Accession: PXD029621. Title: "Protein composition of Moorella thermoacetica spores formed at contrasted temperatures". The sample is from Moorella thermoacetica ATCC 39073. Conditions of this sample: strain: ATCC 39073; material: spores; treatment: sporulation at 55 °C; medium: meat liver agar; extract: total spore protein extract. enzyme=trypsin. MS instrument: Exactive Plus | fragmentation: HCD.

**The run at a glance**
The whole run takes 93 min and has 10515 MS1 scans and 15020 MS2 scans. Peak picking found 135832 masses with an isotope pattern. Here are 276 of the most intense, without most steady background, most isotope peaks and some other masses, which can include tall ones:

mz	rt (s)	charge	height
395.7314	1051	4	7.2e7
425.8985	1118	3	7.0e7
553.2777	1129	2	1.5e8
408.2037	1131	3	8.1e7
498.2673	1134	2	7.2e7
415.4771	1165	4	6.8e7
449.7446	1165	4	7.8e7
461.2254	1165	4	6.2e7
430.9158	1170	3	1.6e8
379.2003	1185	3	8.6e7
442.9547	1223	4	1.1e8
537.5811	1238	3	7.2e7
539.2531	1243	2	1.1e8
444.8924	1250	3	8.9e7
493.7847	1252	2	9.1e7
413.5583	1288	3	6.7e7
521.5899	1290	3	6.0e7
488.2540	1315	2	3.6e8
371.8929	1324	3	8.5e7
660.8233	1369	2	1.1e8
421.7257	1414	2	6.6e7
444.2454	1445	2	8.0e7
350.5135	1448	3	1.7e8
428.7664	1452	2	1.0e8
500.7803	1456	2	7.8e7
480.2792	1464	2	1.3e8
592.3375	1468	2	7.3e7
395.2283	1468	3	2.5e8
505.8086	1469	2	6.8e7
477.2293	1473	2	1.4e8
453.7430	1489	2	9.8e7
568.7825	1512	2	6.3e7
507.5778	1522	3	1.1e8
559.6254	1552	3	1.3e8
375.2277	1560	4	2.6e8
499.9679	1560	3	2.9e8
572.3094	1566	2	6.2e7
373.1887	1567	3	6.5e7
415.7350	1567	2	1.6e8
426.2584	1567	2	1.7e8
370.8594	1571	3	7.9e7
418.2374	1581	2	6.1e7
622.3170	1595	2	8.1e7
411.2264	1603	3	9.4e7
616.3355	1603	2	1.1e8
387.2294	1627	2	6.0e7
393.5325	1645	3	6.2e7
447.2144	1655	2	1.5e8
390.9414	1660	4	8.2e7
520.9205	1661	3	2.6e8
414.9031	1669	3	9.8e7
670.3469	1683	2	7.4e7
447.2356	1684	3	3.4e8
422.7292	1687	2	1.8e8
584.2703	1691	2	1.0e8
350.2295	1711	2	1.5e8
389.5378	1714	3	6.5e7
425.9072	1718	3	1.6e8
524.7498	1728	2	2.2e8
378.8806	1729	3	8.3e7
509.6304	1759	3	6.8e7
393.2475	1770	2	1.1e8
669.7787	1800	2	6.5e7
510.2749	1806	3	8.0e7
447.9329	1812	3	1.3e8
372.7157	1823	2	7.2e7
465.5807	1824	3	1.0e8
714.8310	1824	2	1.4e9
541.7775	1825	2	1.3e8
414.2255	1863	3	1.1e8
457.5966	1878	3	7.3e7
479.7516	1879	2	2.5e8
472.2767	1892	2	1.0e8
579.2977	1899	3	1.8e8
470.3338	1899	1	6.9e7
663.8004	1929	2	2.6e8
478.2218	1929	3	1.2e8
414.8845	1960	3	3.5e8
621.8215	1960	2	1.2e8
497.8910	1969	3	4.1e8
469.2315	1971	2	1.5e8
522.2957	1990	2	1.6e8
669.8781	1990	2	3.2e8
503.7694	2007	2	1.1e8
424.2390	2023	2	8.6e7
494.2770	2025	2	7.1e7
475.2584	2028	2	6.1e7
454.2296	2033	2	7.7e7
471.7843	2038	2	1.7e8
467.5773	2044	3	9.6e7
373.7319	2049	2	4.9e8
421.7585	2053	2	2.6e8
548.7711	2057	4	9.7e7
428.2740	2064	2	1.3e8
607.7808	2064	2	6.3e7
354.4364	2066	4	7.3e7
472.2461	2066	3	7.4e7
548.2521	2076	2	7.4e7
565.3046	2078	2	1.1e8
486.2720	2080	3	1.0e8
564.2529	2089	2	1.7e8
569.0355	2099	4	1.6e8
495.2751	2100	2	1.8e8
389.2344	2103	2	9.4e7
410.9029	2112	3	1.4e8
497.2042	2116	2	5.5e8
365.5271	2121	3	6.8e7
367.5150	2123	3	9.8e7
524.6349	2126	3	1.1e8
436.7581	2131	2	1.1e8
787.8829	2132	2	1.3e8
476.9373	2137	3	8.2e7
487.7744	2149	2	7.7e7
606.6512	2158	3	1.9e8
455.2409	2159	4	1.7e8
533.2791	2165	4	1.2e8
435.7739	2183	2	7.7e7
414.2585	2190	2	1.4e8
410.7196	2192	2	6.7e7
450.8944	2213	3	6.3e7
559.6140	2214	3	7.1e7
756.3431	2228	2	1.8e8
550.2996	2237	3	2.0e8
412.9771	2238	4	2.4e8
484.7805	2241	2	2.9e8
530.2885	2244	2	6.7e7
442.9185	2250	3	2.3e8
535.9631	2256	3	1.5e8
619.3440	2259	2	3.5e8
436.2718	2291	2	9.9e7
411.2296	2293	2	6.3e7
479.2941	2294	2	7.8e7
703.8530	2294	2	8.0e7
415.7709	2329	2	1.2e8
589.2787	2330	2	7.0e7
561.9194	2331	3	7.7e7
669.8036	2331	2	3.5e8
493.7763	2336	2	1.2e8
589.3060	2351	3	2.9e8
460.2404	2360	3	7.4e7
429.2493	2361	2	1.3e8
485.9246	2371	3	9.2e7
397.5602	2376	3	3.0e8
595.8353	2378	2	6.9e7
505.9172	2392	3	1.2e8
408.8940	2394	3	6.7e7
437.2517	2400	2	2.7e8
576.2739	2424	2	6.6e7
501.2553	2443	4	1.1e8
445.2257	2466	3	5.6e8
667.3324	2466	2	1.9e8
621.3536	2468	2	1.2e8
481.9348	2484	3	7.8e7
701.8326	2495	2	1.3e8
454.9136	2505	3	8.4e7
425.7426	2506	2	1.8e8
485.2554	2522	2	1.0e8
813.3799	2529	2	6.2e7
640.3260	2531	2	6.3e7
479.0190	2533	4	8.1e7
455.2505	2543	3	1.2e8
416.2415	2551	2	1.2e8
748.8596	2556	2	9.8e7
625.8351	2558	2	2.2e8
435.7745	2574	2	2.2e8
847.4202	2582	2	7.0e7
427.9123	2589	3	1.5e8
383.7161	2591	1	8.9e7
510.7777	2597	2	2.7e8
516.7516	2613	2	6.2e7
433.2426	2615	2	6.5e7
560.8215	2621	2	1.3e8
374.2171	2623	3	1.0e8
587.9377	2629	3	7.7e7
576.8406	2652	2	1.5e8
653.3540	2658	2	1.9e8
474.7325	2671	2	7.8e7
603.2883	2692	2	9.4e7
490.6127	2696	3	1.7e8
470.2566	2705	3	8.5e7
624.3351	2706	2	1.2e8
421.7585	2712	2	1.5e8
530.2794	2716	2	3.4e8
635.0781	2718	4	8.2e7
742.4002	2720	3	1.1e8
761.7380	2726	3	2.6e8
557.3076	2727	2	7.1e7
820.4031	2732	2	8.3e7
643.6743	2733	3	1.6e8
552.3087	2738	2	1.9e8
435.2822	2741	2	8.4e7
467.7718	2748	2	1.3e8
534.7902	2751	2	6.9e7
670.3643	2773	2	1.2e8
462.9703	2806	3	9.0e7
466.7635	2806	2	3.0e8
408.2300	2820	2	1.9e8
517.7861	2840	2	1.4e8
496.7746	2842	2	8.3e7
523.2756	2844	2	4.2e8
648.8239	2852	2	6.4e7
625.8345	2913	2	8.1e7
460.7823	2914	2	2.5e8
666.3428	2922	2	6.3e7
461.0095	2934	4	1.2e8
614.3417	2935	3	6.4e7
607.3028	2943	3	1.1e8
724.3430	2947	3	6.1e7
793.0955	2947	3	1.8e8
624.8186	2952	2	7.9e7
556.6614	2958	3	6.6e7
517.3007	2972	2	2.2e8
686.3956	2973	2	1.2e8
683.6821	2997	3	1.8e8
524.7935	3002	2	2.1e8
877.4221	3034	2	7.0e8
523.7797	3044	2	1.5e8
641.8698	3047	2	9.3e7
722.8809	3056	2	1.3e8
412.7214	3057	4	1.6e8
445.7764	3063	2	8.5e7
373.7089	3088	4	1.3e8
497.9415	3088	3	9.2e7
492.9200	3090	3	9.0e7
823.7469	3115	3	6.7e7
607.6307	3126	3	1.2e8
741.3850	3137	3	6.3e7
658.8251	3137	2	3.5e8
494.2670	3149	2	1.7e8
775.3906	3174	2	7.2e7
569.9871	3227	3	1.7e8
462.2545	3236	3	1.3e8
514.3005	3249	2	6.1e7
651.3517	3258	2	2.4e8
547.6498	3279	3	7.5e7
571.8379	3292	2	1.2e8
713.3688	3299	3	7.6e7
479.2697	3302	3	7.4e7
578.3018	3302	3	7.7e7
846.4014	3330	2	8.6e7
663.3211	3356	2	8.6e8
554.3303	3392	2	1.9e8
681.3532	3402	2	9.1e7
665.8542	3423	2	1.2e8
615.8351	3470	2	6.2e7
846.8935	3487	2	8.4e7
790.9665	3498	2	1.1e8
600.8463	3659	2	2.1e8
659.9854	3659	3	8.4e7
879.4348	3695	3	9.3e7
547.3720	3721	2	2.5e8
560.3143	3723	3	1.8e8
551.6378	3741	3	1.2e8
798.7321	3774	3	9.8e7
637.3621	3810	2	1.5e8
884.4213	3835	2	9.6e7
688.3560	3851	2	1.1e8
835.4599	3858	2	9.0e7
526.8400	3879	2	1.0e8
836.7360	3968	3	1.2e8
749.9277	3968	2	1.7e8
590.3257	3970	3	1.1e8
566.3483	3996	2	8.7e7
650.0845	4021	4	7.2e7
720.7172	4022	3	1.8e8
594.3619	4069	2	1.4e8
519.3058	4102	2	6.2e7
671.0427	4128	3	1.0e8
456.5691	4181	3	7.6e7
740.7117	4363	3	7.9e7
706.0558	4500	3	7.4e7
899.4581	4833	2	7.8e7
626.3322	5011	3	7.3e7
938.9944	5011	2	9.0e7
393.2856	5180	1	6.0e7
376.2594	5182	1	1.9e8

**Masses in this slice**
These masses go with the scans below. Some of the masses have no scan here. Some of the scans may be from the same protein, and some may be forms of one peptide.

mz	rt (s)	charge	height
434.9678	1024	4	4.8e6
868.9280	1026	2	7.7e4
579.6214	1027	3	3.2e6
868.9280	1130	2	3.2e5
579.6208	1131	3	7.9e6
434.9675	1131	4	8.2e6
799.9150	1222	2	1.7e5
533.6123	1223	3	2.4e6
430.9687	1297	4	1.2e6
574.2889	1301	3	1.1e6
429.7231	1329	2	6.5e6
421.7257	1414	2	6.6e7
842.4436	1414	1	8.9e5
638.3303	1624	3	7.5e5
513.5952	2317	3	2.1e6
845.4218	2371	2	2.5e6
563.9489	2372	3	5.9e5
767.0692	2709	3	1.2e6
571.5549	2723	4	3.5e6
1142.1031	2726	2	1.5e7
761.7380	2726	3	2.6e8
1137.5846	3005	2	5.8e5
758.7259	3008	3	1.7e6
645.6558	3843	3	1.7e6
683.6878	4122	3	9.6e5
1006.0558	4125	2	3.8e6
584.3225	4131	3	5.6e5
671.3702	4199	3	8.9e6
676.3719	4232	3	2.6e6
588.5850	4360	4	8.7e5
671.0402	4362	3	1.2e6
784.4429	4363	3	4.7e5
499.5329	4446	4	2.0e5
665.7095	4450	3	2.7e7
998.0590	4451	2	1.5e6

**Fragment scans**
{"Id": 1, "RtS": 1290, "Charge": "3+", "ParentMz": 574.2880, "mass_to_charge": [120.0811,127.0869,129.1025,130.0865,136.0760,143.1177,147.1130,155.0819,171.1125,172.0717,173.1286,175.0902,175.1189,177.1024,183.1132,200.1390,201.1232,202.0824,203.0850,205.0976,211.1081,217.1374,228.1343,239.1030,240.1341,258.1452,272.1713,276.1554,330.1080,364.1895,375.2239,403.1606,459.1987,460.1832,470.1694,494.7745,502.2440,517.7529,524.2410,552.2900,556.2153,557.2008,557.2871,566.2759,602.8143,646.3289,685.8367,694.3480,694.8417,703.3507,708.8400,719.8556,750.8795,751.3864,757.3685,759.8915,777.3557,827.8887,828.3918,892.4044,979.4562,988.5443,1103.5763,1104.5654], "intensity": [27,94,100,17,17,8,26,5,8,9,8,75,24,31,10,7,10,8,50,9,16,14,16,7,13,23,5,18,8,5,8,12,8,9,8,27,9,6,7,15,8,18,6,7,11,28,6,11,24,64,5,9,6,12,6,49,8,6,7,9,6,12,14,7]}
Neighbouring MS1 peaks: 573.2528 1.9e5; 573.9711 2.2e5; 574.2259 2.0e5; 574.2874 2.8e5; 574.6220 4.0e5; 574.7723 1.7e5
Candidate sequences: {"AMINSTN(deam)AEREKVEK": 0.99}
Fragment assignments:
129.1025 y1-H2O
130.0865 y1-NH3
147.1130 y1
175.0902 a2
200.1390 internal-IN-CO
202.0824 internal-NS
203.0850 b2
228.1343 internal-IN
258.1452 y2-H2O
276.1554 y2
375.2239 y3
494.7745 y8(2+)
552.2900 y9(2+)
602.8143 y10(2+)
646.3289 y11(2+)
694.3480 y12-H2O(2+)
694.8417 y12-NH3(2+)
703.3507 y12(2+)
751.3864 y13-NH3(2+)
759.8915 y13(2+)
988.5443 y8
1103.5763 y9

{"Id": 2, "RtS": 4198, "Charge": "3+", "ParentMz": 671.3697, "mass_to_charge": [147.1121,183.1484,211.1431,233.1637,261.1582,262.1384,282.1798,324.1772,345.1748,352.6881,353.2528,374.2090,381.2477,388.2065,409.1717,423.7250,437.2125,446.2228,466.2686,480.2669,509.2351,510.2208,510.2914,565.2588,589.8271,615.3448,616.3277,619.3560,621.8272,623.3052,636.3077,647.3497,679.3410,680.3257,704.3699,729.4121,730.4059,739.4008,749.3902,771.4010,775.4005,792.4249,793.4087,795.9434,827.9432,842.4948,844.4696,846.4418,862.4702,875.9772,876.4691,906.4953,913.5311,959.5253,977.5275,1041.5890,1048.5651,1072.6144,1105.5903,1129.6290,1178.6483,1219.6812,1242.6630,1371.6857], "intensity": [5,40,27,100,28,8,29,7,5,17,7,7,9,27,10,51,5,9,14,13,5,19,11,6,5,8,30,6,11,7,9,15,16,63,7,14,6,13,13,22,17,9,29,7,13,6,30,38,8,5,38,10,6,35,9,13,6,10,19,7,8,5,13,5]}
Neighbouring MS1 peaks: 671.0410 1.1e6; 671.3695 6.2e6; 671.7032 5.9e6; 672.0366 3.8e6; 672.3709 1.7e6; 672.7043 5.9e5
Candidate sequences: {"LFPLAVEHGAALIGLTM(ox)N(deam)K": 0.99}
Fragment assignments:
147.1121 y1
183.1484 internal-PL-CO
211.1431 internal-PL
233.1637 a2
261.1582 b2
262.1384 y2
282.1798 internal-PLA
345.1748 y3-CH4SO
381.2477 internal-PLAV
388.2065 y7-H2O(2+)
409.1717 y3
437.2125 internal-AVEH
446.2228 y4-CH4SO
480.2669 y9-H2O(2+)
510.2208 y4
510.2914 internal-PLAVE
589.8271 y12-CH4SO(2+)
616.3277 y6-CH4SO
621.8272 y12(2+)
623.3052 y5
647.3497 internal-PLAVEH
680.3257 y6
729.4121 y7-CH4SO
739.4008 y15-CH4SO(2+)
771.4010 y15(2+)
775.4005 y7-H2O
793.4087 y7
795.9434 y16-CH4SO(2+)
827.9432 y16(2+)
842.4948 y8-CH4SO
844.4696 y17-CH4SO(2+)
875.9772 b17(2+)
876.4691 y17(2+)
906.4953 y8
913.5311 y9-CH4SO
959.5253 y9-H2O
977.5275 y9
1041.5890 y11-CH4SO
1048.5651 y10
1105.5903 y11
1178.6483 y12-CH4SO
1219.6812 b12
1371.6857 y13

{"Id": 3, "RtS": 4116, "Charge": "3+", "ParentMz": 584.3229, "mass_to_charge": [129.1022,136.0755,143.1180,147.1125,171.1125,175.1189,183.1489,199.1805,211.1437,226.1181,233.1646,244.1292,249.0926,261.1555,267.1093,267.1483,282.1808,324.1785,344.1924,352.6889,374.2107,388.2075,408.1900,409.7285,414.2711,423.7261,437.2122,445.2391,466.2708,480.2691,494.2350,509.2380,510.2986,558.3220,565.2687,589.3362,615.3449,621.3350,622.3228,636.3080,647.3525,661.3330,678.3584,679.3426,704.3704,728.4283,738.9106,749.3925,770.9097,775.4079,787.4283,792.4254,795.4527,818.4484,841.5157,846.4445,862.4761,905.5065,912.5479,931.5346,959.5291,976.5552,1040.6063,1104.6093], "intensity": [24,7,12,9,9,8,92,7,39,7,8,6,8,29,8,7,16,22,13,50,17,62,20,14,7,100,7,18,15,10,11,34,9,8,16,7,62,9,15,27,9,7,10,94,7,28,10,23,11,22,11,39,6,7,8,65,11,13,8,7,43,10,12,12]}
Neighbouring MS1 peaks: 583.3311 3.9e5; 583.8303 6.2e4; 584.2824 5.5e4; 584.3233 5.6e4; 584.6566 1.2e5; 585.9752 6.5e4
Candidate sequences: {"PLAVEHGAALIGLTM(ox)NK": 0.99}
Fragment assignments:
129.1022 y1-H2O
143.1180 internal-AV-CO
147.1125 y1
171.1125 internal-AV
183.1489 a2
211.1437 b2
244.1292 y2-NH3
261.1555 y2
267.1093 internal-EH
282.1808 b3
324.1785 b6(2+)
344.1924 y3-CH4SO
352.6889 b7(2+)
388.2075 b8(2+)
408.1900 y3
423.7261 b9(2+)
437.2122 internal-AVEH
445.2391 y4-CH4SO
480.2691 b10(2+)
509.2380 y4
558.3220 y5-CH4SO
589.3362 y12-CH4SO(2+)
615.3449 y6-CH4SO
621.3350 y12(2+)
622.3228 y5
647.3525 b6
661.3330 y6-H2O
679.3426 y6
704.3704 b7
728.4283 y7-CH4SO
738.9106 y15-CH4SO(2+)
770.9097 y15(2+)
775.4079 b8
792.4254 y7
818.4484 y16-H2O(2+)
841.5157 y8-CH4SO
846.4445 b9
905.5065 y8
912.5479 y9-CH4SO
931.5346 a10
959.5291 b10
976.5552 y9
1040.6063 y11-CH4SO
1104.6093 y11

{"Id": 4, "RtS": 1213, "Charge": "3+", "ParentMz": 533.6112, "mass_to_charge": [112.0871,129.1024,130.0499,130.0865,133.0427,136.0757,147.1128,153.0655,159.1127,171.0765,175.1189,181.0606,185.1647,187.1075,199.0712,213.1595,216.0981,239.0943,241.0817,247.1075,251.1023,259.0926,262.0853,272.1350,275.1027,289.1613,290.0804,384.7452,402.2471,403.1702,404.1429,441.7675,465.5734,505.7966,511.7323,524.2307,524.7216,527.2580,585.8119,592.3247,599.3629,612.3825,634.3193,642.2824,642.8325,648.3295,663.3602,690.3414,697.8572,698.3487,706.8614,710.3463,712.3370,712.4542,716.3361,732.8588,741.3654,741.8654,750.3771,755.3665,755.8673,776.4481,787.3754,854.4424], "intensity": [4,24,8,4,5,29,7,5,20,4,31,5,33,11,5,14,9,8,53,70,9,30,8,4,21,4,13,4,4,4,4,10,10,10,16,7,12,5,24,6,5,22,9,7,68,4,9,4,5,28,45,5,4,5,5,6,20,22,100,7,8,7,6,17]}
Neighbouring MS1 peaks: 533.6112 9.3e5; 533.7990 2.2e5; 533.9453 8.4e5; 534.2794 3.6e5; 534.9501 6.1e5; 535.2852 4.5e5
Candidate sequences: {"VSQNC(cam)QNRPLINR": 0.99}
Fragment assignments:
112.0871 immonium R-NH3
133.0427 immonium C(cam)
159.1127 a2
175.1189 y1
187.1075 b2
216.0981 internal-SQ
272.1350 y2-NH3
289.1613 y2
384.7452 y6(2+)
402.2471 y3
441.7675 y7(2+)
505.7966 y8(2+)
585.8119 y9(2+)
612.3825 y5
634.3193 y10-NH3(2+)
642.8325 y10(2+)
698.3487 y11-NH3(2+)
706.8614 y11(2+)
741.3654 y12-H2O(2+)
741.8654 y12-NH3(2+)
750.3771 y12(2+)

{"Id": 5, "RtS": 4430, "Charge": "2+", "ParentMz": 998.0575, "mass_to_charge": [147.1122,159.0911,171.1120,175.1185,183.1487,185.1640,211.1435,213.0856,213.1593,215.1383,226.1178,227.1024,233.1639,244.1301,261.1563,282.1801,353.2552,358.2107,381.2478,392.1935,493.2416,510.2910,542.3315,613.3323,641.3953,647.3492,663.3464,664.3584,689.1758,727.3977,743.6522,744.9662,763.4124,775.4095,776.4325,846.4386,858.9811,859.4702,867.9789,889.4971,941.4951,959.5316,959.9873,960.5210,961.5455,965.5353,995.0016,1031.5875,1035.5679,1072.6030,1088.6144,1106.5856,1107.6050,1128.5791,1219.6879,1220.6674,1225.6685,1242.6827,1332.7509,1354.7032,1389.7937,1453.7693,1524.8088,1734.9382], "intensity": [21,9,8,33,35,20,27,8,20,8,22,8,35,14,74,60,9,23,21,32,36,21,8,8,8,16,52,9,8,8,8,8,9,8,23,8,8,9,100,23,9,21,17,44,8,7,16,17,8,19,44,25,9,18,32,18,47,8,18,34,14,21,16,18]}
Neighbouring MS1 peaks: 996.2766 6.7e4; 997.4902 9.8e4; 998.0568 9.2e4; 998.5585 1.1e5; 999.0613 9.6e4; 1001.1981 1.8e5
Compared with scan 2, this peptide measures about 16.99 Da lighter. Shared peaks include that scan's b2, b12 and y1. Shifted by that mass: scan 2's y3 to 392.1935, y4 to 493.2416, y6 to 663.3464, y7 to 776.4325, y10 to 1031.5875.
Candidate sequences: {"LFPLAVEHGAALIGLTMNK": 0.99}
Fragment assignments:
147.1122 y1
171.1120 internal-AV
183.1487 internal-PL-CO
211.1435 internal-PL
215.1383 internal-LT
233.1639 a2
244.1301 y2-NH3
261.1563 b2
282.1801 internal-PLA
358.2107 b3
381.2478 internal-PLAV
392.1935 y3
493.2416 y4
510.2910 internal-PLAVE
542.3315 b5
613.3323 y12(2+)
641.3953 b6
647.3492 internal-PLAVEH
663.3464 y6
727.3977 y14(2+)
776.4325 y7
858.9811 b17-H2O(2+)
859.4702 y17-NH3(2+)
867.9789 b17(2+)
889.4971 b8-H2O
1031.5875 y10
1035.5679 b10
1088.6144 y11
1106.5856 b11
1219.6879 b12
1225.6685 y12
1332.7509 b13
1354.7032 y13
1389.7937 b14
1453.7693 y14
1524.8088 y15
1734.9382 b17

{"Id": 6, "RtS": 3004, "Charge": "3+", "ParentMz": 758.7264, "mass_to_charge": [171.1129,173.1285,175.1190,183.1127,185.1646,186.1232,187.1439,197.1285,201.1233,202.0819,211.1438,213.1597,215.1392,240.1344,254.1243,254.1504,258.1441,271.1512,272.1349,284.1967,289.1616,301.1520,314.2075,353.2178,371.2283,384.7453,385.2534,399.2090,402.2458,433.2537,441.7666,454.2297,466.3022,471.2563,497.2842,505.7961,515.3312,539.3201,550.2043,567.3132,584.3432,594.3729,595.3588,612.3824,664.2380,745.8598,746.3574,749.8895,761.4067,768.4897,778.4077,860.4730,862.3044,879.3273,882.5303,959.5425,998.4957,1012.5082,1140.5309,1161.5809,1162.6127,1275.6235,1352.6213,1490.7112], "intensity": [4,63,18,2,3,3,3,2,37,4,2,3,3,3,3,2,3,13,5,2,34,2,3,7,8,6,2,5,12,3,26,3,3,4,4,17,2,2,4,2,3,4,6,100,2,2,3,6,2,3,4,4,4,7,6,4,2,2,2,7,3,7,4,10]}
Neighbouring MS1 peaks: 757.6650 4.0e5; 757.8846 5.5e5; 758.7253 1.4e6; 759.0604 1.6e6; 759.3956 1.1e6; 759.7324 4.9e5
Compared with scan 4, this peptide measures about 675.35 Da heavier. Recurring here: scan 4's y1, y2, y3, y5, y6(2+), y7(2+) and y8(2+).
Candidate sequences: {"TVLGLSNVSQNC(triox)QNRPLINR": 0.90}
Fragment assignments:
171.1129 internal-LG
173.1285 a2
175.1190 y1
183.1127 b2-H2O
185.1646 internal-VL-CO
201.1233 b2
202.0819 internal-SN
211.1438 internal-PL
213.1597 internal-VL
240.1344 internal-GLS-H2O
258.1441 internal-GLS
271.1512 y2-H2O
272.1349 y2-NH3
284.1967 internal-LGL
289.1616 y2
301.1520 internal-SNV
314.2075 b3
353.2178 b4-H2O
371.2283 b4
384.7453 y6(2+)
399.2090 internal-QNR
402.2458 y3
433.2537 y7-NH3(2+)
441.7666 y7(2+)
466.3022 b5-H2O
497.2842 y8-NH3(2+)
505.7961 y8(2+)
515.3312 y4
550.2043 internal-C(triox)QNR
595.3588 y5-NH3
612.3824 y5
745.8598 y12(2+)
746.3574 y12(2+) 13C
768.4897 y6
882.5303 y7
1161.5809 y9
1275.6235 y10
1490.7112 y12

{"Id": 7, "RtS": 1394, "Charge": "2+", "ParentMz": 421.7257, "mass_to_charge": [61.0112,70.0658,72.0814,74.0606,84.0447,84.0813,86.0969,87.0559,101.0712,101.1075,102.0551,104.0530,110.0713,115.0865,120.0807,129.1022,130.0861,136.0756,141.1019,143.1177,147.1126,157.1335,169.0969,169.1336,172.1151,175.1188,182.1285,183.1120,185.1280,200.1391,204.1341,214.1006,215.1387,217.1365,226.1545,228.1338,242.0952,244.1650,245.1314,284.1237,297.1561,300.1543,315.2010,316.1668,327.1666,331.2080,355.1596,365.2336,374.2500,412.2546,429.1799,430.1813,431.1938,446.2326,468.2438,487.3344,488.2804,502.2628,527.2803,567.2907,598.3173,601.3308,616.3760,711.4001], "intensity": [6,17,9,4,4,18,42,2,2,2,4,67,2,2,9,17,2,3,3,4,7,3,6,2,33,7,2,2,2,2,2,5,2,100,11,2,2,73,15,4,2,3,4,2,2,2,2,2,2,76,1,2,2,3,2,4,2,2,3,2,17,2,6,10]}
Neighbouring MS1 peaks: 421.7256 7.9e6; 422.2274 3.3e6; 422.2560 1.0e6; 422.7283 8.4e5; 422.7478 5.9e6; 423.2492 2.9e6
Candidate sequences: {"MLADPAPK": 0.99}
Fragment assignments:
70.0658 immonium P
84.0813 immonium K-NH3
86.0969 immonium L/I
101.1075 immonium K
104.0530 immonium M
129.1022 y1-H2O
130.0861 y1-NH3
141.1019 internal-PA-CO
147.1126 y1
157.1335 internal-LA-CO
169.0969 internal-PA
185.1280 internal-LA
217.1365 a2
226.1545 y2-H2O
244.1650 y2
245.1314 b2
284.1237 internal-ADP
300.1543 internal-LAD
315.2010 y3
316.1668 b3
355.1596 internal-ADPA
412.2546 y4
431.1938 b4
527.2803 y5
598.3173 y6
711.4001 y7

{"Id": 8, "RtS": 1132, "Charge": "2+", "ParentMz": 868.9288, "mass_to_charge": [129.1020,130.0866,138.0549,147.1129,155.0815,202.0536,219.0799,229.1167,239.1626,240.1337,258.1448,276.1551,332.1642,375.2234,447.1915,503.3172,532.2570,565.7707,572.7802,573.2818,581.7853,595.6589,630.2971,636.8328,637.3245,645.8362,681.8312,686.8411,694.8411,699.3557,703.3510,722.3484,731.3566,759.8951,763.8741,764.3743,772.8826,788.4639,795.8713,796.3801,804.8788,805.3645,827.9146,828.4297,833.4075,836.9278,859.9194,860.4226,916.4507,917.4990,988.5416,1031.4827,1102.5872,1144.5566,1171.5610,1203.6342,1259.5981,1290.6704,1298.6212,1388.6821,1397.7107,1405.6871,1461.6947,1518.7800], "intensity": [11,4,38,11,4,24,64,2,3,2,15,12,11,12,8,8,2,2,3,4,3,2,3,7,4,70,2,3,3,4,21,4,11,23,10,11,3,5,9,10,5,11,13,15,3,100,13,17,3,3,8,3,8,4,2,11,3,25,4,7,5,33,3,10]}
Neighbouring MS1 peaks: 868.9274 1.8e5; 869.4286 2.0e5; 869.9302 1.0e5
Against scan 1, the neutral mass is about 16.00 Da heavier. The peaks in common include that scan's y1, y2, y3, y8, y12(2+) and y13(2+). Moved by the same mass: scan 1's b2 to 219.0799.
Candidate sequences: {"AM(ox)IN(deam)STNAEREKVEK": 0.99}
Fragment assignments:
129.1020 y1-H2O
130.0866 y1-NH3
147.1129 y1
155.0815 b2-CH4SO
219.0799 b2
229.1167 internal-IN(deam)
258.1448 y2-H2O
276.1551 y2
332.1642 b3
375.2234 y3
447.1915 b4
503.3172 y4
636.8328 y11-H2O(2+)
637.3245 y11-NH3(2+)
645.8362 y11(2+)
694.8411 y12-NH3(2+)
703.3510 y12(2+)
722.3484 b13-H2O(2+)
731.3566 b13(2+)
759.8951 y13(2+)
788.4639 y6
795.8713 b14(2+)
796.3801 b14(2+) 13C
833.4075 y14(2+)
836.9278 precursor-CH4SO(2+)
859.9194 precursor-H2O(2+)
860.4226 precursor-NH3(2+)
917.4990 y7
988.5416 y8
1102.5872 y9
1203.6342 y10
1290.6704 y11
1397.7107 b13-CH4SO
1405.6871 y12
1461.6947 b13
1518.7800 y13

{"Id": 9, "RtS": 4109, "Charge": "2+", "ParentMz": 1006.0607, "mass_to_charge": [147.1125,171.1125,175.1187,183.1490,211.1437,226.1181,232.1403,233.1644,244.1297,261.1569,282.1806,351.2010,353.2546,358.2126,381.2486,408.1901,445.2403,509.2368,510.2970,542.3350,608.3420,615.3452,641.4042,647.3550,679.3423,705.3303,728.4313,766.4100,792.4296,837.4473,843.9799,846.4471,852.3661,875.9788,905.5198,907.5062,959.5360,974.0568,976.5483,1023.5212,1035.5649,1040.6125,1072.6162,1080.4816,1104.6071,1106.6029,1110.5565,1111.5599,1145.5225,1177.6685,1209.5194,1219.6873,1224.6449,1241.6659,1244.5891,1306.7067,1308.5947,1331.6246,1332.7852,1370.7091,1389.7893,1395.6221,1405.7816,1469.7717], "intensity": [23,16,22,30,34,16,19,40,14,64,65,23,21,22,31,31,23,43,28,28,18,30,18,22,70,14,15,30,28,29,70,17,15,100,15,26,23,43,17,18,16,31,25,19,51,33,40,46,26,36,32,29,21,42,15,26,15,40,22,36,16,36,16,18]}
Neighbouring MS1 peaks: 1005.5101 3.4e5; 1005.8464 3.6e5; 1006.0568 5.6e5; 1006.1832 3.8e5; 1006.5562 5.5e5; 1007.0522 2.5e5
Compared with scan 2, the neutral mass is about 0.98 Da lighter. Shared peaks include scan 2's b2, b12, b17(2+) and y1. Shifted by that mass: that scan's y3 to 408.1901, y4 to 509.2368, y6 to 679.3423, y7 to 792.4296, y8 to 905.5198.
Candidate sequences: {"LFPLAVEHGAALIGLTM(ox)NK": 0.99}
Fragment assignments:
147.1125 y1
183.1490 internal-PL-CO
211.1437 internal-PL
233.1644 a2
244.1297 y2-NH3
261.1569 b2
282.1806 internal-PLA
358.2126 b3
381.2486 internal-PLAV
408.1901 y3
445.2403 y4-CH4SO
509.2368 y4
542.3350 b5
615.3452 y6-CH4SO
641.4042 b6
647.3550 internal-PLAVEH
679.3423 y6
728.4313 y7-CH4SO
792.4296 y7
875.9788 b17(2+)
905.5198 y8
907.5062 b8
959.5360 y9-NH3
974.0568 precursor-CH4SO(2+)
976.5483 y9
1035.5649 b10
1040.6125 y11-CH4SO
1104.6071 y11
1106.6029 b11
1177.6685 y12-CH4SO
1219.6873 b12
1224.6449 y12-NH3
1241.6659 y12
1306.7067 y13-CH4SO
1332.7852 b13
1370.7091 y13
1389.7893 b14
1405.7816 y14-CH4SO
1469.7717 y14
Probably mixed in: LGATC(cam)LSVEEVM(ox)AC(cam)LEGR (2+, m/z 1005.97): b2 171.1125, y1 175.1187, y2 232.1403, y6 705.3303, y7 852.3661, y9 1080.4816, y10 1209.5194, y11 1308.5947, y12 1395.6221

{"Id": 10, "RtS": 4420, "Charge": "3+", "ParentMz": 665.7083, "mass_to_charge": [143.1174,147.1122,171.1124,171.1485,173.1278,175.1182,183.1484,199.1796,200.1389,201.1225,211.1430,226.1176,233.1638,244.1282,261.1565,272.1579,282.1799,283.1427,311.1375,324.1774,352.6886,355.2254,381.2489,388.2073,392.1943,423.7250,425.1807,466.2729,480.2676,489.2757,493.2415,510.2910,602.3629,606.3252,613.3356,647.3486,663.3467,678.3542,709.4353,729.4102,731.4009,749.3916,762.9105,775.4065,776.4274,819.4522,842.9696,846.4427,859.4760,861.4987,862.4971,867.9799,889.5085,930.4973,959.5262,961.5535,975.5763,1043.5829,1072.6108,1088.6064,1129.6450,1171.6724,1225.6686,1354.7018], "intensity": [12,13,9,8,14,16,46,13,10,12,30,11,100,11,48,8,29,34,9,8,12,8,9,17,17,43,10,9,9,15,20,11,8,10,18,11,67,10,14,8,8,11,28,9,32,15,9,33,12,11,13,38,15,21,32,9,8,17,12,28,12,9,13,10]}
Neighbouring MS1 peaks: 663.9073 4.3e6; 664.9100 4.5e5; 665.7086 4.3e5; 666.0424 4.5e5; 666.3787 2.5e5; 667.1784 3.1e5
The same neutral mass as scan 5, at another charge and at about the same time. The peaks in common include that scan's y3, y4, y6, y7, y11, y12, y12(2+) and y13.
Candidate sequences: {"LFPLAVEHGAALIGLTMNK": 0.99}
Fragment assignments:
143.1174 internal-AV-CO
147.1122 y1
171.1124 internal-AV
183.1484 internal-PL-CO
211.1430 internal-PL
233.1638 a2
244.1282 y2-NH3
261.1565 b2
272.1579 internal-GLT
282.1799 internal-PLA
381.2489 internal-PLAV
392.1943 y3
493.2415 y4
510.2910 internal-PLAVE
606.3252 y5
613.3356 y12(2+)
647.3486 internal-PLAVEH
663.3467 y6
762.9105 y15(2+)
776.4274 y7
819.4522 y16(2+)
867.9799 b17(2+)
889.5085 y8
1088.6064 y11
1225.6686 y12
1354.7018 y13

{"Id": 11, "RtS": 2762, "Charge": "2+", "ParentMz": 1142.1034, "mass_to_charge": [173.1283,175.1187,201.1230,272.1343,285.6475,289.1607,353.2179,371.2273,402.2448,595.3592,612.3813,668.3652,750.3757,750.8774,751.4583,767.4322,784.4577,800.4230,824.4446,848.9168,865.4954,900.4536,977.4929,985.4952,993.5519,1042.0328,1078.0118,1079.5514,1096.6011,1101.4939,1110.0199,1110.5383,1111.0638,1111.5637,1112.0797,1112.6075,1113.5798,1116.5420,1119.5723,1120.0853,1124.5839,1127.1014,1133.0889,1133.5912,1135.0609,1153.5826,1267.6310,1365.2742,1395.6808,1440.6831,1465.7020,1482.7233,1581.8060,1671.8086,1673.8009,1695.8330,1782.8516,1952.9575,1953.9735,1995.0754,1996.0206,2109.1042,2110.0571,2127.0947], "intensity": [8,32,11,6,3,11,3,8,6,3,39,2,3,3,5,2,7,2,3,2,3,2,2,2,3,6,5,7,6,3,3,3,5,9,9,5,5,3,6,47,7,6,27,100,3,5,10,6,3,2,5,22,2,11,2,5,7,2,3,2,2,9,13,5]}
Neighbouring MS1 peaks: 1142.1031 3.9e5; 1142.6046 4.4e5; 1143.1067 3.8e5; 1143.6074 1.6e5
Against scan 6, this peptide measures about 9.03 Da heavier. Shared peaks include scan 6's b2, b4, y1, y2, y3 and y5. Moved by the same mass, divided by the ion's charge: scan 6's y12(2+) to 750.3757.
Candidate sequences: {"TVLGLSNVSQNC(cam)QNRPLINR": 0.99}
Fragment assignments:
173.1283 a2
175.1187 y1
201.1230 b2
272.1343 y2-NH3
289.1607 y2
353.2179 b4-H2O
371.2273 b4
402.2448 y3
595.3592 y5-NH3
612.3813 y5
668.3652 b7-NH3
750.3757 y12(2+)
750.8774 y12(2+) 13C
751.4583 y6-NH3
767.4322 b8-NH3
784.4577 b8
865.4954 y7-NH3
900.4536 y15(2+)
985.4952 y17(2+)
993.5519 y8-NH3
1042.0328 y18(2+)
1113.5798 b11
1133.0889 precursor-H2O(2+)
1133.5912 precursor-NH3(2+)
1153.5826 y9-NH3
1267.6310 y10-NH3
1395.6808 y11-NH3
1482.7233 y12-NH3
1581.8060 y13-NH3
1671.8086 b15
1695.8330 y14-NH3
1782.8516 y15-NH3
1952.9575 y17-NH3
1953.9735 y17-NH3 13C
1995.0754 b18
2109.1042 b19

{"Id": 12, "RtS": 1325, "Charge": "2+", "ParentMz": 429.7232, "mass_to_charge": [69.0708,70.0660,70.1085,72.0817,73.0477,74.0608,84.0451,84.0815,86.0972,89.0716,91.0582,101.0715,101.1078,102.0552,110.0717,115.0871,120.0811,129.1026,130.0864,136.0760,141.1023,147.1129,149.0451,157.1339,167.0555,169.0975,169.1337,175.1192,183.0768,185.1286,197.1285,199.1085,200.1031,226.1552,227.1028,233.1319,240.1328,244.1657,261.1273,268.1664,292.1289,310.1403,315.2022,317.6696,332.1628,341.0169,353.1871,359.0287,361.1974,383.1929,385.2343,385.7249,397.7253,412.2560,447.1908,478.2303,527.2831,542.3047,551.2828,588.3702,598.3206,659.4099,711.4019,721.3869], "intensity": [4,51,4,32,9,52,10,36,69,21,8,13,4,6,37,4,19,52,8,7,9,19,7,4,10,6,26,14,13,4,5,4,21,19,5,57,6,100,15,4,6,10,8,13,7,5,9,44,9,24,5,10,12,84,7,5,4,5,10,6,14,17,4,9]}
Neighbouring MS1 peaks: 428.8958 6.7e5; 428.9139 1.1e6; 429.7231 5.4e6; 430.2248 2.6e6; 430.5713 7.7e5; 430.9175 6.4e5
Against scan 7, the neutral mass is about 16.00 Da heavier. The peaks in common include that scan's y1, y2, y3, y4, y5, y6 and y7. Shifted by that mass: that scan's b2 to 261.1273, b3 to 332.1628, b4 to 447.1908.
Candidate sequences: {"M(ox)LADPAPK": 0.99}
Fragment assignments:
70.0660 immonium P
84.0815 immonium K-NH3
86.0972 immonium L/I
101.1078 immonium K
129.1026 y1-H2O
130.0864 y1-NH3
147.1129 y1
197.1285 b2-CH4SO
226.1552 y2-H2O
233.1319 a2
244.1657 y2
261.1273 b2
268.1664 b3-CH4SO
315.2022 y3
332.1628 b3
383.1929 b4-CH4SO
397.7253 precursor-CH4SO(2+)
412.2560 y4
447.1908 b4
527.2831 y5
551.2828 b6-CH4SO
598.3206 y6
711.4019 y7

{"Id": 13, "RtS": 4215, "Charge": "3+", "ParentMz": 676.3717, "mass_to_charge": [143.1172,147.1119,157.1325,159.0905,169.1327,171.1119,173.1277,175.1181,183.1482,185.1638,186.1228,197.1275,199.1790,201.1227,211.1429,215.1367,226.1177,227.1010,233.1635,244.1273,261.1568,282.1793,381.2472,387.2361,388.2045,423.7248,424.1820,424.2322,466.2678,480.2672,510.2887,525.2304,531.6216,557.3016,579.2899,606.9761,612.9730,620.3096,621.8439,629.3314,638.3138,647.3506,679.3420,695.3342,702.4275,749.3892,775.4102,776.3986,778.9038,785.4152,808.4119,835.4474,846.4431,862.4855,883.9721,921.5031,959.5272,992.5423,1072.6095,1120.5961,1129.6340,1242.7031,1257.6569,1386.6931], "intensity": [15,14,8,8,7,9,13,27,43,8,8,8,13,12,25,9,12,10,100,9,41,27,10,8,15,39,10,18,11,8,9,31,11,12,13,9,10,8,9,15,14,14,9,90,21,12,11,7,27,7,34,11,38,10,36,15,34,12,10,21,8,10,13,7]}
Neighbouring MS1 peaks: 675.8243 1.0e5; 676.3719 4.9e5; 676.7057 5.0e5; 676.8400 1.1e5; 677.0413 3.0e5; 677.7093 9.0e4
Relative to scan 10, the neutral mass is about 31.99 Da heavier. Recurring here: scan 10's b2 and y1. Moved by the same mass, divided by the ion's charge: scan 10's b17(2+) to 883.9721, y3 to 424.1820, y4 to 525.2304, y5 to 638.3138, y6 to 695.3342.
Candidate sequences: {"LFPLAVEHGAALIGLTM(diox)NK": 0.90}
Fragment assignments:
143.1172 internal-AV-CO
147.1119 y1
171.1119 internal-AV
183.1482 internal-PL-CO
197.1275 internal-LT-H2O
211.1429 internal-PL
215.1367 internal-LT
233.1635 a2
244.1273 y2-NH3
261.1568 b2
282.1793 internal-PLA
381.2472 internal-PLAV
424.1820 y3
510.2887 internal-PLAVE
525.2304 y4
557.3016 y16(3+)
620.3096 y5-H2O
629.3314 y12(2+)
638.3138 y5
647.3506 internal-PLAVEH
695.3342 y6
778.9038 y15(2+)
808.4119 y7
835.4474 y16(2+)
883.9721 b17(2+)
921.5031 y8
992.5423 y9
1120.5961 y11
1257.6569 y12
1386.6931 y13

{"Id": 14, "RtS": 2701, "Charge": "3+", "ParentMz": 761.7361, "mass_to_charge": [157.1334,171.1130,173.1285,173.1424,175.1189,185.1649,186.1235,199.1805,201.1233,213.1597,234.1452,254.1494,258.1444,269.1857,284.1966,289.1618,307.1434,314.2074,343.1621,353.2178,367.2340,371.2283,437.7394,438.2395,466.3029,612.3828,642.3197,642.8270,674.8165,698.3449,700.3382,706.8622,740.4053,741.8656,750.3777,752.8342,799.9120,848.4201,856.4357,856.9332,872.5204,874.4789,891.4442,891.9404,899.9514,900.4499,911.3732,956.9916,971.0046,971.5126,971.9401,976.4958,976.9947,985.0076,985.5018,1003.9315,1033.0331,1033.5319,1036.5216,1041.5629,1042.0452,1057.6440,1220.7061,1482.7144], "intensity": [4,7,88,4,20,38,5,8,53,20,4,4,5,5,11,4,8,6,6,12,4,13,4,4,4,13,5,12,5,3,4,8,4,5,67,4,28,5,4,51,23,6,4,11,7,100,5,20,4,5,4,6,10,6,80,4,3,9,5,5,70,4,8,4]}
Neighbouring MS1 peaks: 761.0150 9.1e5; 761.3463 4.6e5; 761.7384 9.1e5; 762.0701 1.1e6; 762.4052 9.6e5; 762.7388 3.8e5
The same neutral mass as scan 11, at another charge. The peaks in common include that scan's b4, y1, y2, y5, y12(2+), y15(2+), y17(2+) and y18(2+).
Candidate sequences: {"TVLGLSNVSQNC(cam)QNRPLINR": 0.99}
Fragment assignments:
171.1130 internal-LG
173.1285 a2
175.1189 y1
185.1649 internal-VL-CO
201.1233 b2
213.1597 internal-VL
258.1444 internal-GLS
284.1966 internal-LGL
289.1618 y2
314.2074 b3
353.2178 b4-H2O
371.2283 b4
466.3029 b5-H2O
612.3828 y5
642.8270 y10(2+)
698.3449 y11-NH3(2+)
706.8622 y11(2+)
741.8656 y12-NH3(2+)
750.3777 y12(2+)
799.9120 y13(2+)
848.4201 y14-NH3(2+)
856.9332 y14(2+)
891.4442 y15-H2O(2+)
891.9404 y15-NH3(2+)
900.4499 y15(2+)
956.9916 y16(2+)
976.4958 y17-H2O(2+)
976.9947 y17-NH3(2+)
985.5018 y17(2+)
1033.0331 y18-H2O(2+)
1033.5319 y18-NH3(2+)
1042.0452 y18(2+)
1482.7144 y12-NH3

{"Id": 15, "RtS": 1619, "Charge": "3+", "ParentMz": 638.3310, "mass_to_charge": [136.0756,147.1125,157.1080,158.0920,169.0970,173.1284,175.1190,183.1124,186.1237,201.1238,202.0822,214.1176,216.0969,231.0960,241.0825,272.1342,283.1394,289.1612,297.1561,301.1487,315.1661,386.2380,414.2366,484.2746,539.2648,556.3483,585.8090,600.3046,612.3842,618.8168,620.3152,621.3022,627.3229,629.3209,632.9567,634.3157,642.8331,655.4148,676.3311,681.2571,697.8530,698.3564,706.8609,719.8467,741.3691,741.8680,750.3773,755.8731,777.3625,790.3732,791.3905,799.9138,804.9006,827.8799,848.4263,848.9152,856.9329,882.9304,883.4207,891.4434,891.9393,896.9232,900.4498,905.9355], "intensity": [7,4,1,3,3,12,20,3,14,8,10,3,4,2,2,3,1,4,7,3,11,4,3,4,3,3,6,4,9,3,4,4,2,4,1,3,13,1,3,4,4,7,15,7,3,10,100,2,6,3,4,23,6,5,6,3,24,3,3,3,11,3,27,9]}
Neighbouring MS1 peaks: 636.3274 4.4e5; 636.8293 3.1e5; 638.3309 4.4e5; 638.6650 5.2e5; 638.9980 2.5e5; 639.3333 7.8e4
Compared with scan 4, the neutral mass is about 314.16 Da heavier. Recurring here: that scan's y1, y2, y5, y9(2+), y10(2+), y11(2+) and y12(2+).
Candidate sequences: {"LSNVSQNC(cam)QNRPLINR": 0.99}
Fragment assignments:
157.1080 y1-H2O
158.0920 y1-NH3
173.1284 a2
175.1190 y1
183.1124 b2-H2O
186.1237 internal-NV-CO
201.1238 b2
202.0822 internal-SN
214.1176 internal-NV
216.0969 internal-SQ
272.1342 y2-NH3
283.1394 internal-SNV-H2O
289.1612 y2
297.1561 b3-H2O
301.1487 internal-SNV
315.1661 b3
386.2380 a4
414.2366 b4
585.8090 y9(2+)
612.3842 y5
629.3209 b6
634.3157 y10-NH3(2+)
642.8331 y10(2+)
698.3564 y11-NH3(2+)
706.8609 y11(2+)
741.3691 y12-H2O(2+)
741.8680 y12-NH3(2+)
750.3773 y12(2+)
791.3905 y13-NH3(2+)
799.9138 y13(2+)
848.4263 y14-NH3(2+)
856.9329 y14(2+)
891.4434 y15-H2O(2+)
891.9393 y15-NH3(2+)
900.4498 y15(2+)

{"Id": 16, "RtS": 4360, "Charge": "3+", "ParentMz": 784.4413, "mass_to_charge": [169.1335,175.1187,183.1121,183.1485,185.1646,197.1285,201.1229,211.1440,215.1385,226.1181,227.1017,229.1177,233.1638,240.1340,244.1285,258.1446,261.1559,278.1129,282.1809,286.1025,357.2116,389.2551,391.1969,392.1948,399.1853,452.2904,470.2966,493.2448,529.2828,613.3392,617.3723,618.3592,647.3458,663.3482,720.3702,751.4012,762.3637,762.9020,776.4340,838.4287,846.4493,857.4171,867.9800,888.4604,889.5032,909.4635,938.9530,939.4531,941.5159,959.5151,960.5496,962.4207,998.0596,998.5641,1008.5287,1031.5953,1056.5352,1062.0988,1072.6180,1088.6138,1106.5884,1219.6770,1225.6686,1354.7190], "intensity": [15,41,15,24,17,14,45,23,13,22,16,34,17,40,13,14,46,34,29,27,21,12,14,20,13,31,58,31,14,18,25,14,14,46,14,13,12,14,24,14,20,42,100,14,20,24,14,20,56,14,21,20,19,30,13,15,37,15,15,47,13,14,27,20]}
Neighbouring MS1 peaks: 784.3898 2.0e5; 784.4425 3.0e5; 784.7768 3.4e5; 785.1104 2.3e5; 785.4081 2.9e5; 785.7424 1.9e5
Compared with scan 10, the neutral mass is about 356.20 Da heavier. The peaks in common include that scan's y6, y7, y8, y11, y12, y12(2+), y13 and y15(2+).
Candidate sequences: {"VEKLFPLAVEHGAALIGLTMNK": 0.99}
Fragment assignments:
183.1485 internal-PL-CO
197.1285 internal-LT-H2O
201.1229 a2
211.1440 internal-PL
215.1385 internal-LT
229.1177 b2
240.1340 internal-EK-H2O
244.1285 y2-NH3
258.1446 internal-EK
261.1559 y2
282.1809 internal-PLA
357.2116 b3
389.2551 internal-KLF
392.1948 y3
452.2904 b4-H2O
470.2966 b4
493.2448 y4
613.3392 y12(2+)
617.3723 b5
647.3458 internal-PLAVEH
663.3482 y6
762.9020 y15(2+)
776.4340 y7
867.9800 y17(2+)
889.5032 y8
941.5159 y18(2+)
960.5496 y9
998.0596 y19(2+)
998.5641 y19(2+) 13C
1031.5953 y10
1062.0988 y20(2+)
1088.6138 y11
1225.6686 y12
1354.7190 y13

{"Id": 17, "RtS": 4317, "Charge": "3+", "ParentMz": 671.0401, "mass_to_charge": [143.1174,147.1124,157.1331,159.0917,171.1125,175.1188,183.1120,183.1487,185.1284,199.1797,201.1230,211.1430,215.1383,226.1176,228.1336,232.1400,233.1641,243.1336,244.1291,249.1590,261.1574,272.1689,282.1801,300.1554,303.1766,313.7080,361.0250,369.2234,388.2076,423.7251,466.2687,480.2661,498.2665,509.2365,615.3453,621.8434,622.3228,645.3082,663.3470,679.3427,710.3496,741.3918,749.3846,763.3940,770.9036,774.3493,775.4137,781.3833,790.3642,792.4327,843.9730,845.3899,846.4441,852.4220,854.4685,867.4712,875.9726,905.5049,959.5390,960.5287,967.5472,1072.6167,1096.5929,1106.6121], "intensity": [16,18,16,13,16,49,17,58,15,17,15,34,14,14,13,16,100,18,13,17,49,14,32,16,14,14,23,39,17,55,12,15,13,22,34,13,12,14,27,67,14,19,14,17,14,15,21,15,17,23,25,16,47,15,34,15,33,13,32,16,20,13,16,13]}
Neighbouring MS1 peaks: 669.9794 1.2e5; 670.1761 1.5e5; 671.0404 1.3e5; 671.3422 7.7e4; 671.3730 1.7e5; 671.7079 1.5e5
The same neutral mass as scan 9, at another charge, but 3 min later. Recurring here: that scan's b2, b11, b17(2+), y1, y4, y6, y7 and y8.
Candidate sequences: {"LFPLAVEHGAALIGLTM(ox)NK": 0.99}
Fragment assignments:
147.1124 y1
233.1641 a2
244.1291 y2-NH3
261.1574 b2
282.1801 internal-PLA
300.1554 internal-AVE
388.2076 y7-NH3(2+)
480.2661 y9-NH3(2+)
509.2365 y4
615.3453 y6-CH4SO
622.3228 y5
679.3427 y6
770.9036 y15(2+)
775.4137 y7-NH3
792.4327 y7
867.4712 y17-NH3(2+)
875.9726 b17(2+)
905.5049 y8
959.5390 y9-NH3
1106.6121 b11

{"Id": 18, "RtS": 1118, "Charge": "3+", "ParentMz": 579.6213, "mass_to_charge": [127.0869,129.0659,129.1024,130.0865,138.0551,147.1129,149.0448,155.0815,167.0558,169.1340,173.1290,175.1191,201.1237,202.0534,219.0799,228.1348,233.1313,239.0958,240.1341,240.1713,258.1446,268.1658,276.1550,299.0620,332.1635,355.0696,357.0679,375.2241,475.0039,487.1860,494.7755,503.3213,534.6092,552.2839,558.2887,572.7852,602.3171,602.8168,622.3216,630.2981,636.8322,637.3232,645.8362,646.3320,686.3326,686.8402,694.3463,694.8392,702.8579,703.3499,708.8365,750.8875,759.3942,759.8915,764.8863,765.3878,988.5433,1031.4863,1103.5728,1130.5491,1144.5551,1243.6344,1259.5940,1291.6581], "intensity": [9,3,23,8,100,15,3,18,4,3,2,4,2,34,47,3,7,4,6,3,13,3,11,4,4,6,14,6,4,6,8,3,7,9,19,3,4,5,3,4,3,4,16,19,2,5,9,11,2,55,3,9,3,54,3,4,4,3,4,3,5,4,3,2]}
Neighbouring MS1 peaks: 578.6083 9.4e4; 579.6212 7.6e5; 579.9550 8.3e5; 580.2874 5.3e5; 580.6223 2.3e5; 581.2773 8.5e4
Same neutral mass as scan 8, at another charge and at about the same time. A modification may sit on another residue here, which would move the fragments between the two sites. Shared peaks include that scan's b3, y1, y2, y3, y4, y8, y12(2+) and y13(2+).
Candidate sequences: {"AM(ox)INSTN(deam)AEREKVEK": 0.99}
Fragment assignments:
129.1024 y1-H2O
130.0865 y1-NH3
147.1129 y1
155.0815 b2-CH4SO
219.0799 b2
228.1348 internal-IN
258.1446 y2-H2O
268.1658 b3-CH4SO
276.1550 y2
332.1635 b3
375.2241 y3
494.7755 y8(2+)
503.3213 y4
552.2839 y9(2+)
558.2887 precursor-CH4SO(3+)
602.8168 y10(2+)
637.3232 y11-H2O(2+)
646.3320 y11(2+)
694.3463 y12-H2O(2+)
694.8392 y12-NH3(2+)
703.3499 y12(2+)
750.8875 y13-H2O(2+)
759.8915 y13(2+)
988.5433 y8
1103.5728 y9
1291.6581 y11

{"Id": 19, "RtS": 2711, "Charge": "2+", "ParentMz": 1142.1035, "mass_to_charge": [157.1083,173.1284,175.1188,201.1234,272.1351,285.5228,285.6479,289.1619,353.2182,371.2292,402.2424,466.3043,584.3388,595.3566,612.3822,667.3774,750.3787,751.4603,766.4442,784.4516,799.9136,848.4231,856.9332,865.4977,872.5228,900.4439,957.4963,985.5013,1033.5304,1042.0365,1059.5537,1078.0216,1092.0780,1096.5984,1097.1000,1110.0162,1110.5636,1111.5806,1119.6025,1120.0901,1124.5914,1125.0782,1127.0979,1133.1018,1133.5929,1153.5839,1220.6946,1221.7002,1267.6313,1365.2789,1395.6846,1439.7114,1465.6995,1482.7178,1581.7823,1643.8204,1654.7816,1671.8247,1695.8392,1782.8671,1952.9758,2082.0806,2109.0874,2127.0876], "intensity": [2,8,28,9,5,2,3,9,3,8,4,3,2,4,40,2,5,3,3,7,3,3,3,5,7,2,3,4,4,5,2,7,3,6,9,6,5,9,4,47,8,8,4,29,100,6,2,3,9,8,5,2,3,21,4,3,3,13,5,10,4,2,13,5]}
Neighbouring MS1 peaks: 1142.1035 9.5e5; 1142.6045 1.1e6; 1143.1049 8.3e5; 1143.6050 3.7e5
The same precursor as scan 11. Recurring here: that scan's y1, y2, y3, y5, y12(2+), y15(2+), y17(2+) and y18(2+).
Candidate sequences: {"TVLGLSNVSQNC(cam)QNRPLINR": 0.99}
Fragment assignments:
157.1083 y1-H2O
173.1284 a2
175.1188 y1
201.1234 b2
272.1351 y2-NH3
289.1619 y2
353.2182 b4-H2O
371.2292 b4
402.2424 y3
466.3043 b5-H2O
595.3566 y5-NH3
612.3822 y5
667.3774 b7-H2O
750.3787 y12(2+)
751.4603 y6-NH3
766.4442 b8-H2O
784.4516 b8
799.9136 y13(2+)
848.4231 y14-NH3(2+)
856.9332 y14(2+)
865.4977 y7-NH3
900.4439 y15(2+)
985.5013 y17(2+)
1033.5304 y18-NH3(2+)
1042.0365 y18(2+)
1133.1018 precursor-H2O(2+)
1133.5929 precursor-NH3(2+)
1153.5839 y9-NH3
1267.6313 y10-NH3
1395.6846 y11-NH3
1482.7178 y12-NH3
1581.7823 y13-NH3
1643.8204 a15
1654.7816 b15-NH3
1671.8247 b15
1695.8392 y14-NH3
1782.8671 y15-NH3
1952.9758 y17-NH3
2109.0874 b19

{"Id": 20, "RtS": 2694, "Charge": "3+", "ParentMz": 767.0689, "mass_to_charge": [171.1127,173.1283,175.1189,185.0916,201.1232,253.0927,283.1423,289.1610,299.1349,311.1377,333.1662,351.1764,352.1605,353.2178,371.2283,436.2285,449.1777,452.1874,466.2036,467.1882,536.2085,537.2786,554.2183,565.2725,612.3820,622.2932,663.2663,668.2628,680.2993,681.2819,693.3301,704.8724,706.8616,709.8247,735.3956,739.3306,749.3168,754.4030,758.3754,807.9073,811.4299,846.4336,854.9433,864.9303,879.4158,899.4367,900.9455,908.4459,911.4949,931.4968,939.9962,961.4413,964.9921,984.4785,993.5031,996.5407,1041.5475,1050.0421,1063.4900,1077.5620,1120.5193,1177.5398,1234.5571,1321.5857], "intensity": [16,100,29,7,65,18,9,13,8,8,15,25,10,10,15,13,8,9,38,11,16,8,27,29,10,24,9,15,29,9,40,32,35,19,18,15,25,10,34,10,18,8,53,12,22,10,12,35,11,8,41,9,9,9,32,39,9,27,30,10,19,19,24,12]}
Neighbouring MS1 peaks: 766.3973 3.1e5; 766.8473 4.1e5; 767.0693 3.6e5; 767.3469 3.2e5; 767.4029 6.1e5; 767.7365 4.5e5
Candidate sequences: no reliable match

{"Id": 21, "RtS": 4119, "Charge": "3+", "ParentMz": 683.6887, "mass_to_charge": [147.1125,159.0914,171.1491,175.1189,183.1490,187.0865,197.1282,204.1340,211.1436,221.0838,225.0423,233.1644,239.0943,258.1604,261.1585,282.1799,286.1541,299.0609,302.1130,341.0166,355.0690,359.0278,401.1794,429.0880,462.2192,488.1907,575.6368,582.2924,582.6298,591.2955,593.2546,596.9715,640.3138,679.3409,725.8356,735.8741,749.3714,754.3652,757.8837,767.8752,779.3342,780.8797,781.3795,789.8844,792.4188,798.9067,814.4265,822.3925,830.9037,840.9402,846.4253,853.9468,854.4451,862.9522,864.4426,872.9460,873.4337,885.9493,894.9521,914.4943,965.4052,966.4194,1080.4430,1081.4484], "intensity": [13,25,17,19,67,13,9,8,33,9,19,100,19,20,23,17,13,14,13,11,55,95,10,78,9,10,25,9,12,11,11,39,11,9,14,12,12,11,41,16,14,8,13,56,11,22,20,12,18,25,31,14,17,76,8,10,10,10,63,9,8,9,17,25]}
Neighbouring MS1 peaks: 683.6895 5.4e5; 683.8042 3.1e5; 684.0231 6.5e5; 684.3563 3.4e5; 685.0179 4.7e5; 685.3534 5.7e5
Candidate sequences: {"LFPLAVEHGAALIGLTM(ox)NK with a calcium ion in place of two protons (+37.947 Da); the site is not settled": 0.40}
Fragment assignments:
147.1125 y1
233.1644 a2
261.1585 b2
282.1799 internal-PLA
596.9715 y17(3+)
679.3409 y6
754.3652 y14(2+)
757.8837 y15-CH4SO(2+)
780.8797 y15-H2O(2+)
781.3795 y15-H2O(2+) 13C
789.8844 y15(2+)
792.4188 y7
814.4265 y16-CH4SO(2+)
846.4253 y16(2+)
885.9493 b17-H2O(2+)
894.9521 b17(2+)

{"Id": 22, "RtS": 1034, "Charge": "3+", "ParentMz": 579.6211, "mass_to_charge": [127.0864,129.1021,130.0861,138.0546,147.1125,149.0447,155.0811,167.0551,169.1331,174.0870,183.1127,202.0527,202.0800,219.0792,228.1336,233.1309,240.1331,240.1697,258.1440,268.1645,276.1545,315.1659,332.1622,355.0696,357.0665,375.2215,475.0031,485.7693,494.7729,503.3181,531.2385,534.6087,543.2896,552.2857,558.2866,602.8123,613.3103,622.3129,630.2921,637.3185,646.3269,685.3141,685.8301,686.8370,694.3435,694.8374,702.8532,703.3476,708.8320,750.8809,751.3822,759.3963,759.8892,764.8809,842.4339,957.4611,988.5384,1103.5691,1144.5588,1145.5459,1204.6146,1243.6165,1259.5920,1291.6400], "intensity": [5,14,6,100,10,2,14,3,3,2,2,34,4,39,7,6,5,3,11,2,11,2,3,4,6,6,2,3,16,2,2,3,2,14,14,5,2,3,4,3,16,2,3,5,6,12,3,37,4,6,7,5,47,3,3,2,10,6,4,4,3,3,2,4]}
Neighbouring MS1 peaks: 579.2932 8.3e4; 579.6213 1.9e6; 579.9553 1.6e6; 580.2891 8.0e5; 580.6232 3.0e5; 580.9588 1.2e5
Same precursor as scan 18. The peaks in common include that scan's y8(2+), y9, y9(2+), y10(2+), y11, y11(2+), y12(2+) and y13(2+).
Candidate sequences: {"AM(ox)INSTN(deam)AEREKVEK": 0.99}
Fragment assignments:
129.1021 y1-H2O
130.0861 y1-NH3
147.1125 y1
155.0811 b2-CH4SO
174.0870 internal-NS-CO
202.0800 internal-NS
219.0792 b2
228.1336 internal-IN
258.1440 y2-H2O
268.1645 b3-CH4SO
276.1545 y2
315.1659 internal-INS
332.1622 b3
375.2215 y3
485.7693 y8-H2O(2+)
494.7729 y8(2+)
503.3181 y4
543.2896 internal-EREK
552.2857 y9(2+)
558.2866 precursor-CH4SO(3+)
602.8123 y10(2+)
637.3185 y11-H2O(2+)
646.3269 y11(2+)
685.3141 b7-CH4SO
694.3435 y12-H2O(2+)
694.8374 y12-NH3(2+)
703.3476 y12(2+)
750.8809 y13-H2O(2+)
751.3822 y13-NH3(2+)
759.8892 y13(2+)
988.5384 y8
1103.5691 y9
1204.6146 y10
1291.6400 y11

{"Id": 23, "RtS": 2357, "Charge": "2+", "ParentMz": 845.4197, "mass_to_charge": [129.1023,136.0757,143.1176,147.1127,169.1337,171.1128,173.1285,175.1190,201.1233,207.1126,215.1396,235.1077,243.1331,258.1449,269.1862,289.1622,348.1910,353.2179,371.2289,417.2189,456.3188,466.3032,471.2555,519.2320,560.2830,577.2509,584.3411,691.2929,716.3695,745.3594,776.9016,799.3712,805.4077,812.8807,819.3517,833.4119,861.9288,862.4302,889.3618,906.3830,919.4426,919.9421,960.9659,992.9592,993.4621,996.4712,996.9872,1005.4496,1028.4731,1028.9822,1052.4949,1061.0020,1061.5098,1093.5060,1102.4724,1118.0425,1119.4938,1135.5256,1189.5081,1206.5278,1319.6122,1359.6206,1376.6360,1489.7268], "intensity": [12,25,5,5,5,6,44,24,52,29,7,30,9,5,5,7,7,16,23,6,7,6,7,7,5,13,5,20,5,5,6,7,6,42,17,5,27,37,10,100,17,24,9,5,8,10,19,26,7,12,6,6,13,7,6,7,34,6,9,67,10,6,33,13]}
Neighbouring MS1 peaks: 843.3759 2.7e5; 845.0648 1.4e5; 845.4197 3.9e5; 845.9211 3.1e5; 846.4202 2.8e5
Compared with scan 14, the neutral mass is about 593.36 Da lighter. The peaks in common include scan 14's b2, b4, y1 and y2. Moved by the same mass, divided by the ion's charge: scan 14's y18(2+) to 745.3594 (y13(2+) here).
Candidate sequences: {"TVLGLSNVSQNC(cam)QNR": 0.99}
Fragment assignments:
143.1176 internal-LG-CO
171.1128 internal-LG
173.1285 a2
175.1190 y1
201.1233 b2
258.1449 internal-GLS
289.1622 y2
353.2179 b4-H2O
371.2289 b4
417.2189 y3
466.3032 b5-H2O
577.2509 y4
691.2929 y5
745.3594 y13(2+)
819.3517 y6
889.3618 y7-NH3
906.3830 y7
1005.4496 y8
1102.4724 y9-NH3
1119.4938 y9
1189.5081 y10-NH3
1206.5278 y10
1319.6122 y11
1376.6360 y12
1489.7268 y13

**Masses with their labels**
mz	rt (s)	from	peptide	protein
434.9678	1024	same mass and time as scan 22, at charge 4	AM(ox)INSTN(deam)AEREKVEK	acsE
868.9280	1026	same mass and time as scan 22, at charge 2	AM(ox)INSTN(deam)AEREKVEK	acsE
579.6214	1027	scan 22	AM(ox)INSTN(deam)AEREKVEK	acsE
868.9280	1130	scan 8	AM(ox)IN(deam)STNAEREKVEK	acsE
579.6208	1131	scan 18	AM(ox)INSTN(deam)AEREKVEK	acsE
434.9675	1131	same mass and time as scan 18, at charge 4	AM(ox)INSTN(deam)AEREKVEK	acsE
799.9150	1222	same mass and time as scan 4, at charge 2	VSQNC(cam)QNRPLINR	acsE
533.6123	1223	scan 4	VSQNC(cam)QNRPLINR	acsE
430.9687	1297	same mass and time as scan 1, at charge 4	AMINSTN(deam)AEREKVEK	acsE
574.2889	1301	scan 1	AMINSTN(deam)AEREKVEK	acsE
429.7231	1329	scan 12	M(ox)LADPAPK	acsE
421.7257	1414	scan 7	MLADPAPK	acsE
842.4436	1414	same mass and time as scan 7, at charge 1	MLADPAPK	acsE
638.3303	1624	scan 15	LSNVSQNC(cam)QNRPLINR	acsE
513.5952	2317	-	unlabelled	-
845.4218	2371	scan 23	TVLGLSNVSQNC(cam)QNR	acsE
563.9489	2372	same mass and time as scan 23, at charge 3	TVLGLSNVSQNC(cam)QNR	acsE
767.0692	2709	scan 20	unlabelled	-
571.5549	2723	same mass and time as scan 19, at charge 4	TVLGLSNVSQNC(cam)QNRPLINR	acsE
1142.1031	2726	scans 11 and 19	TVLGLSNVSQNC(cam)QNRPLINR	acsE
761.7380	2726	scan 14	TVLGLSNVSQNC(cam)QNRPLINR	acsE
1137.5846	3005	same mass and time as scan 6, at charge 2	TVLGLSNVSQNC(triox)QNRPLINR	acsE
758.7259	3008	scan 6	TVLGLSNVSQNC(triox)QNRPLINR	acsE
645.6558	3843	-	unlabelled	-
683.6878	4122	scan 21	LFPLAVEHGAALIGLTM(ox)NK and a calcium ion in place of two protons (+37.947 Da), position not fixed by the fragments (only a guess)	acsE, if the peptide is right
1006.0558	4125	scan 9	LFPLAVEHGAALIGLTM(ox)NK	acsE
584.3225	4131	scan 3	PLAVEHGAALIGLTM(ox)NK	acsE
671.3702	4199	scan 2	LFPLAVEHGAALIGLTM(ox)N(deam)K	acsE
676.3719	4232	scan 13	LFPLAVEHGAALIGLTM(diox)NK	acsE
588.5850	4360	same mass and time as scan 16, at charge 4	VEKLFPLAVEHGAALIGLTMNK	acsE
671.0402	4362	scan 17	LFPLAVEHGAALIGLTM(ox)NK	acsE
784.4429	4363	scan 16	VEKLFPLAVEHGAALIGLTMNK	acsE
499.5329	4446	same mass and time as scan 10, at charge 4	LFPLAVEHGAALIGLTMNK	acsE
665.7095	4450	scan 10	LFPLAVEHGAALIGLTMNK	acsE
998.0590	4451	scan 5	LFPLAVEHGAALIGLTMNK	acsE

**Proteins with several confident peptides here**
- Scans 1, 2, 3, 4, 5, 6, 7, 8, 9, 10, 11, 12, 13, 14, 15, 16, 17, 18, 19, 22 and 23: 9 peptides of 5-methyltetrahydrofolate:corrinoid/iron-sulfur protein co-methyltransferase (acsE, Q46389). These scans cover residues 93-126 and 185-212 of its 262 residues. Scan 21 may belong here too.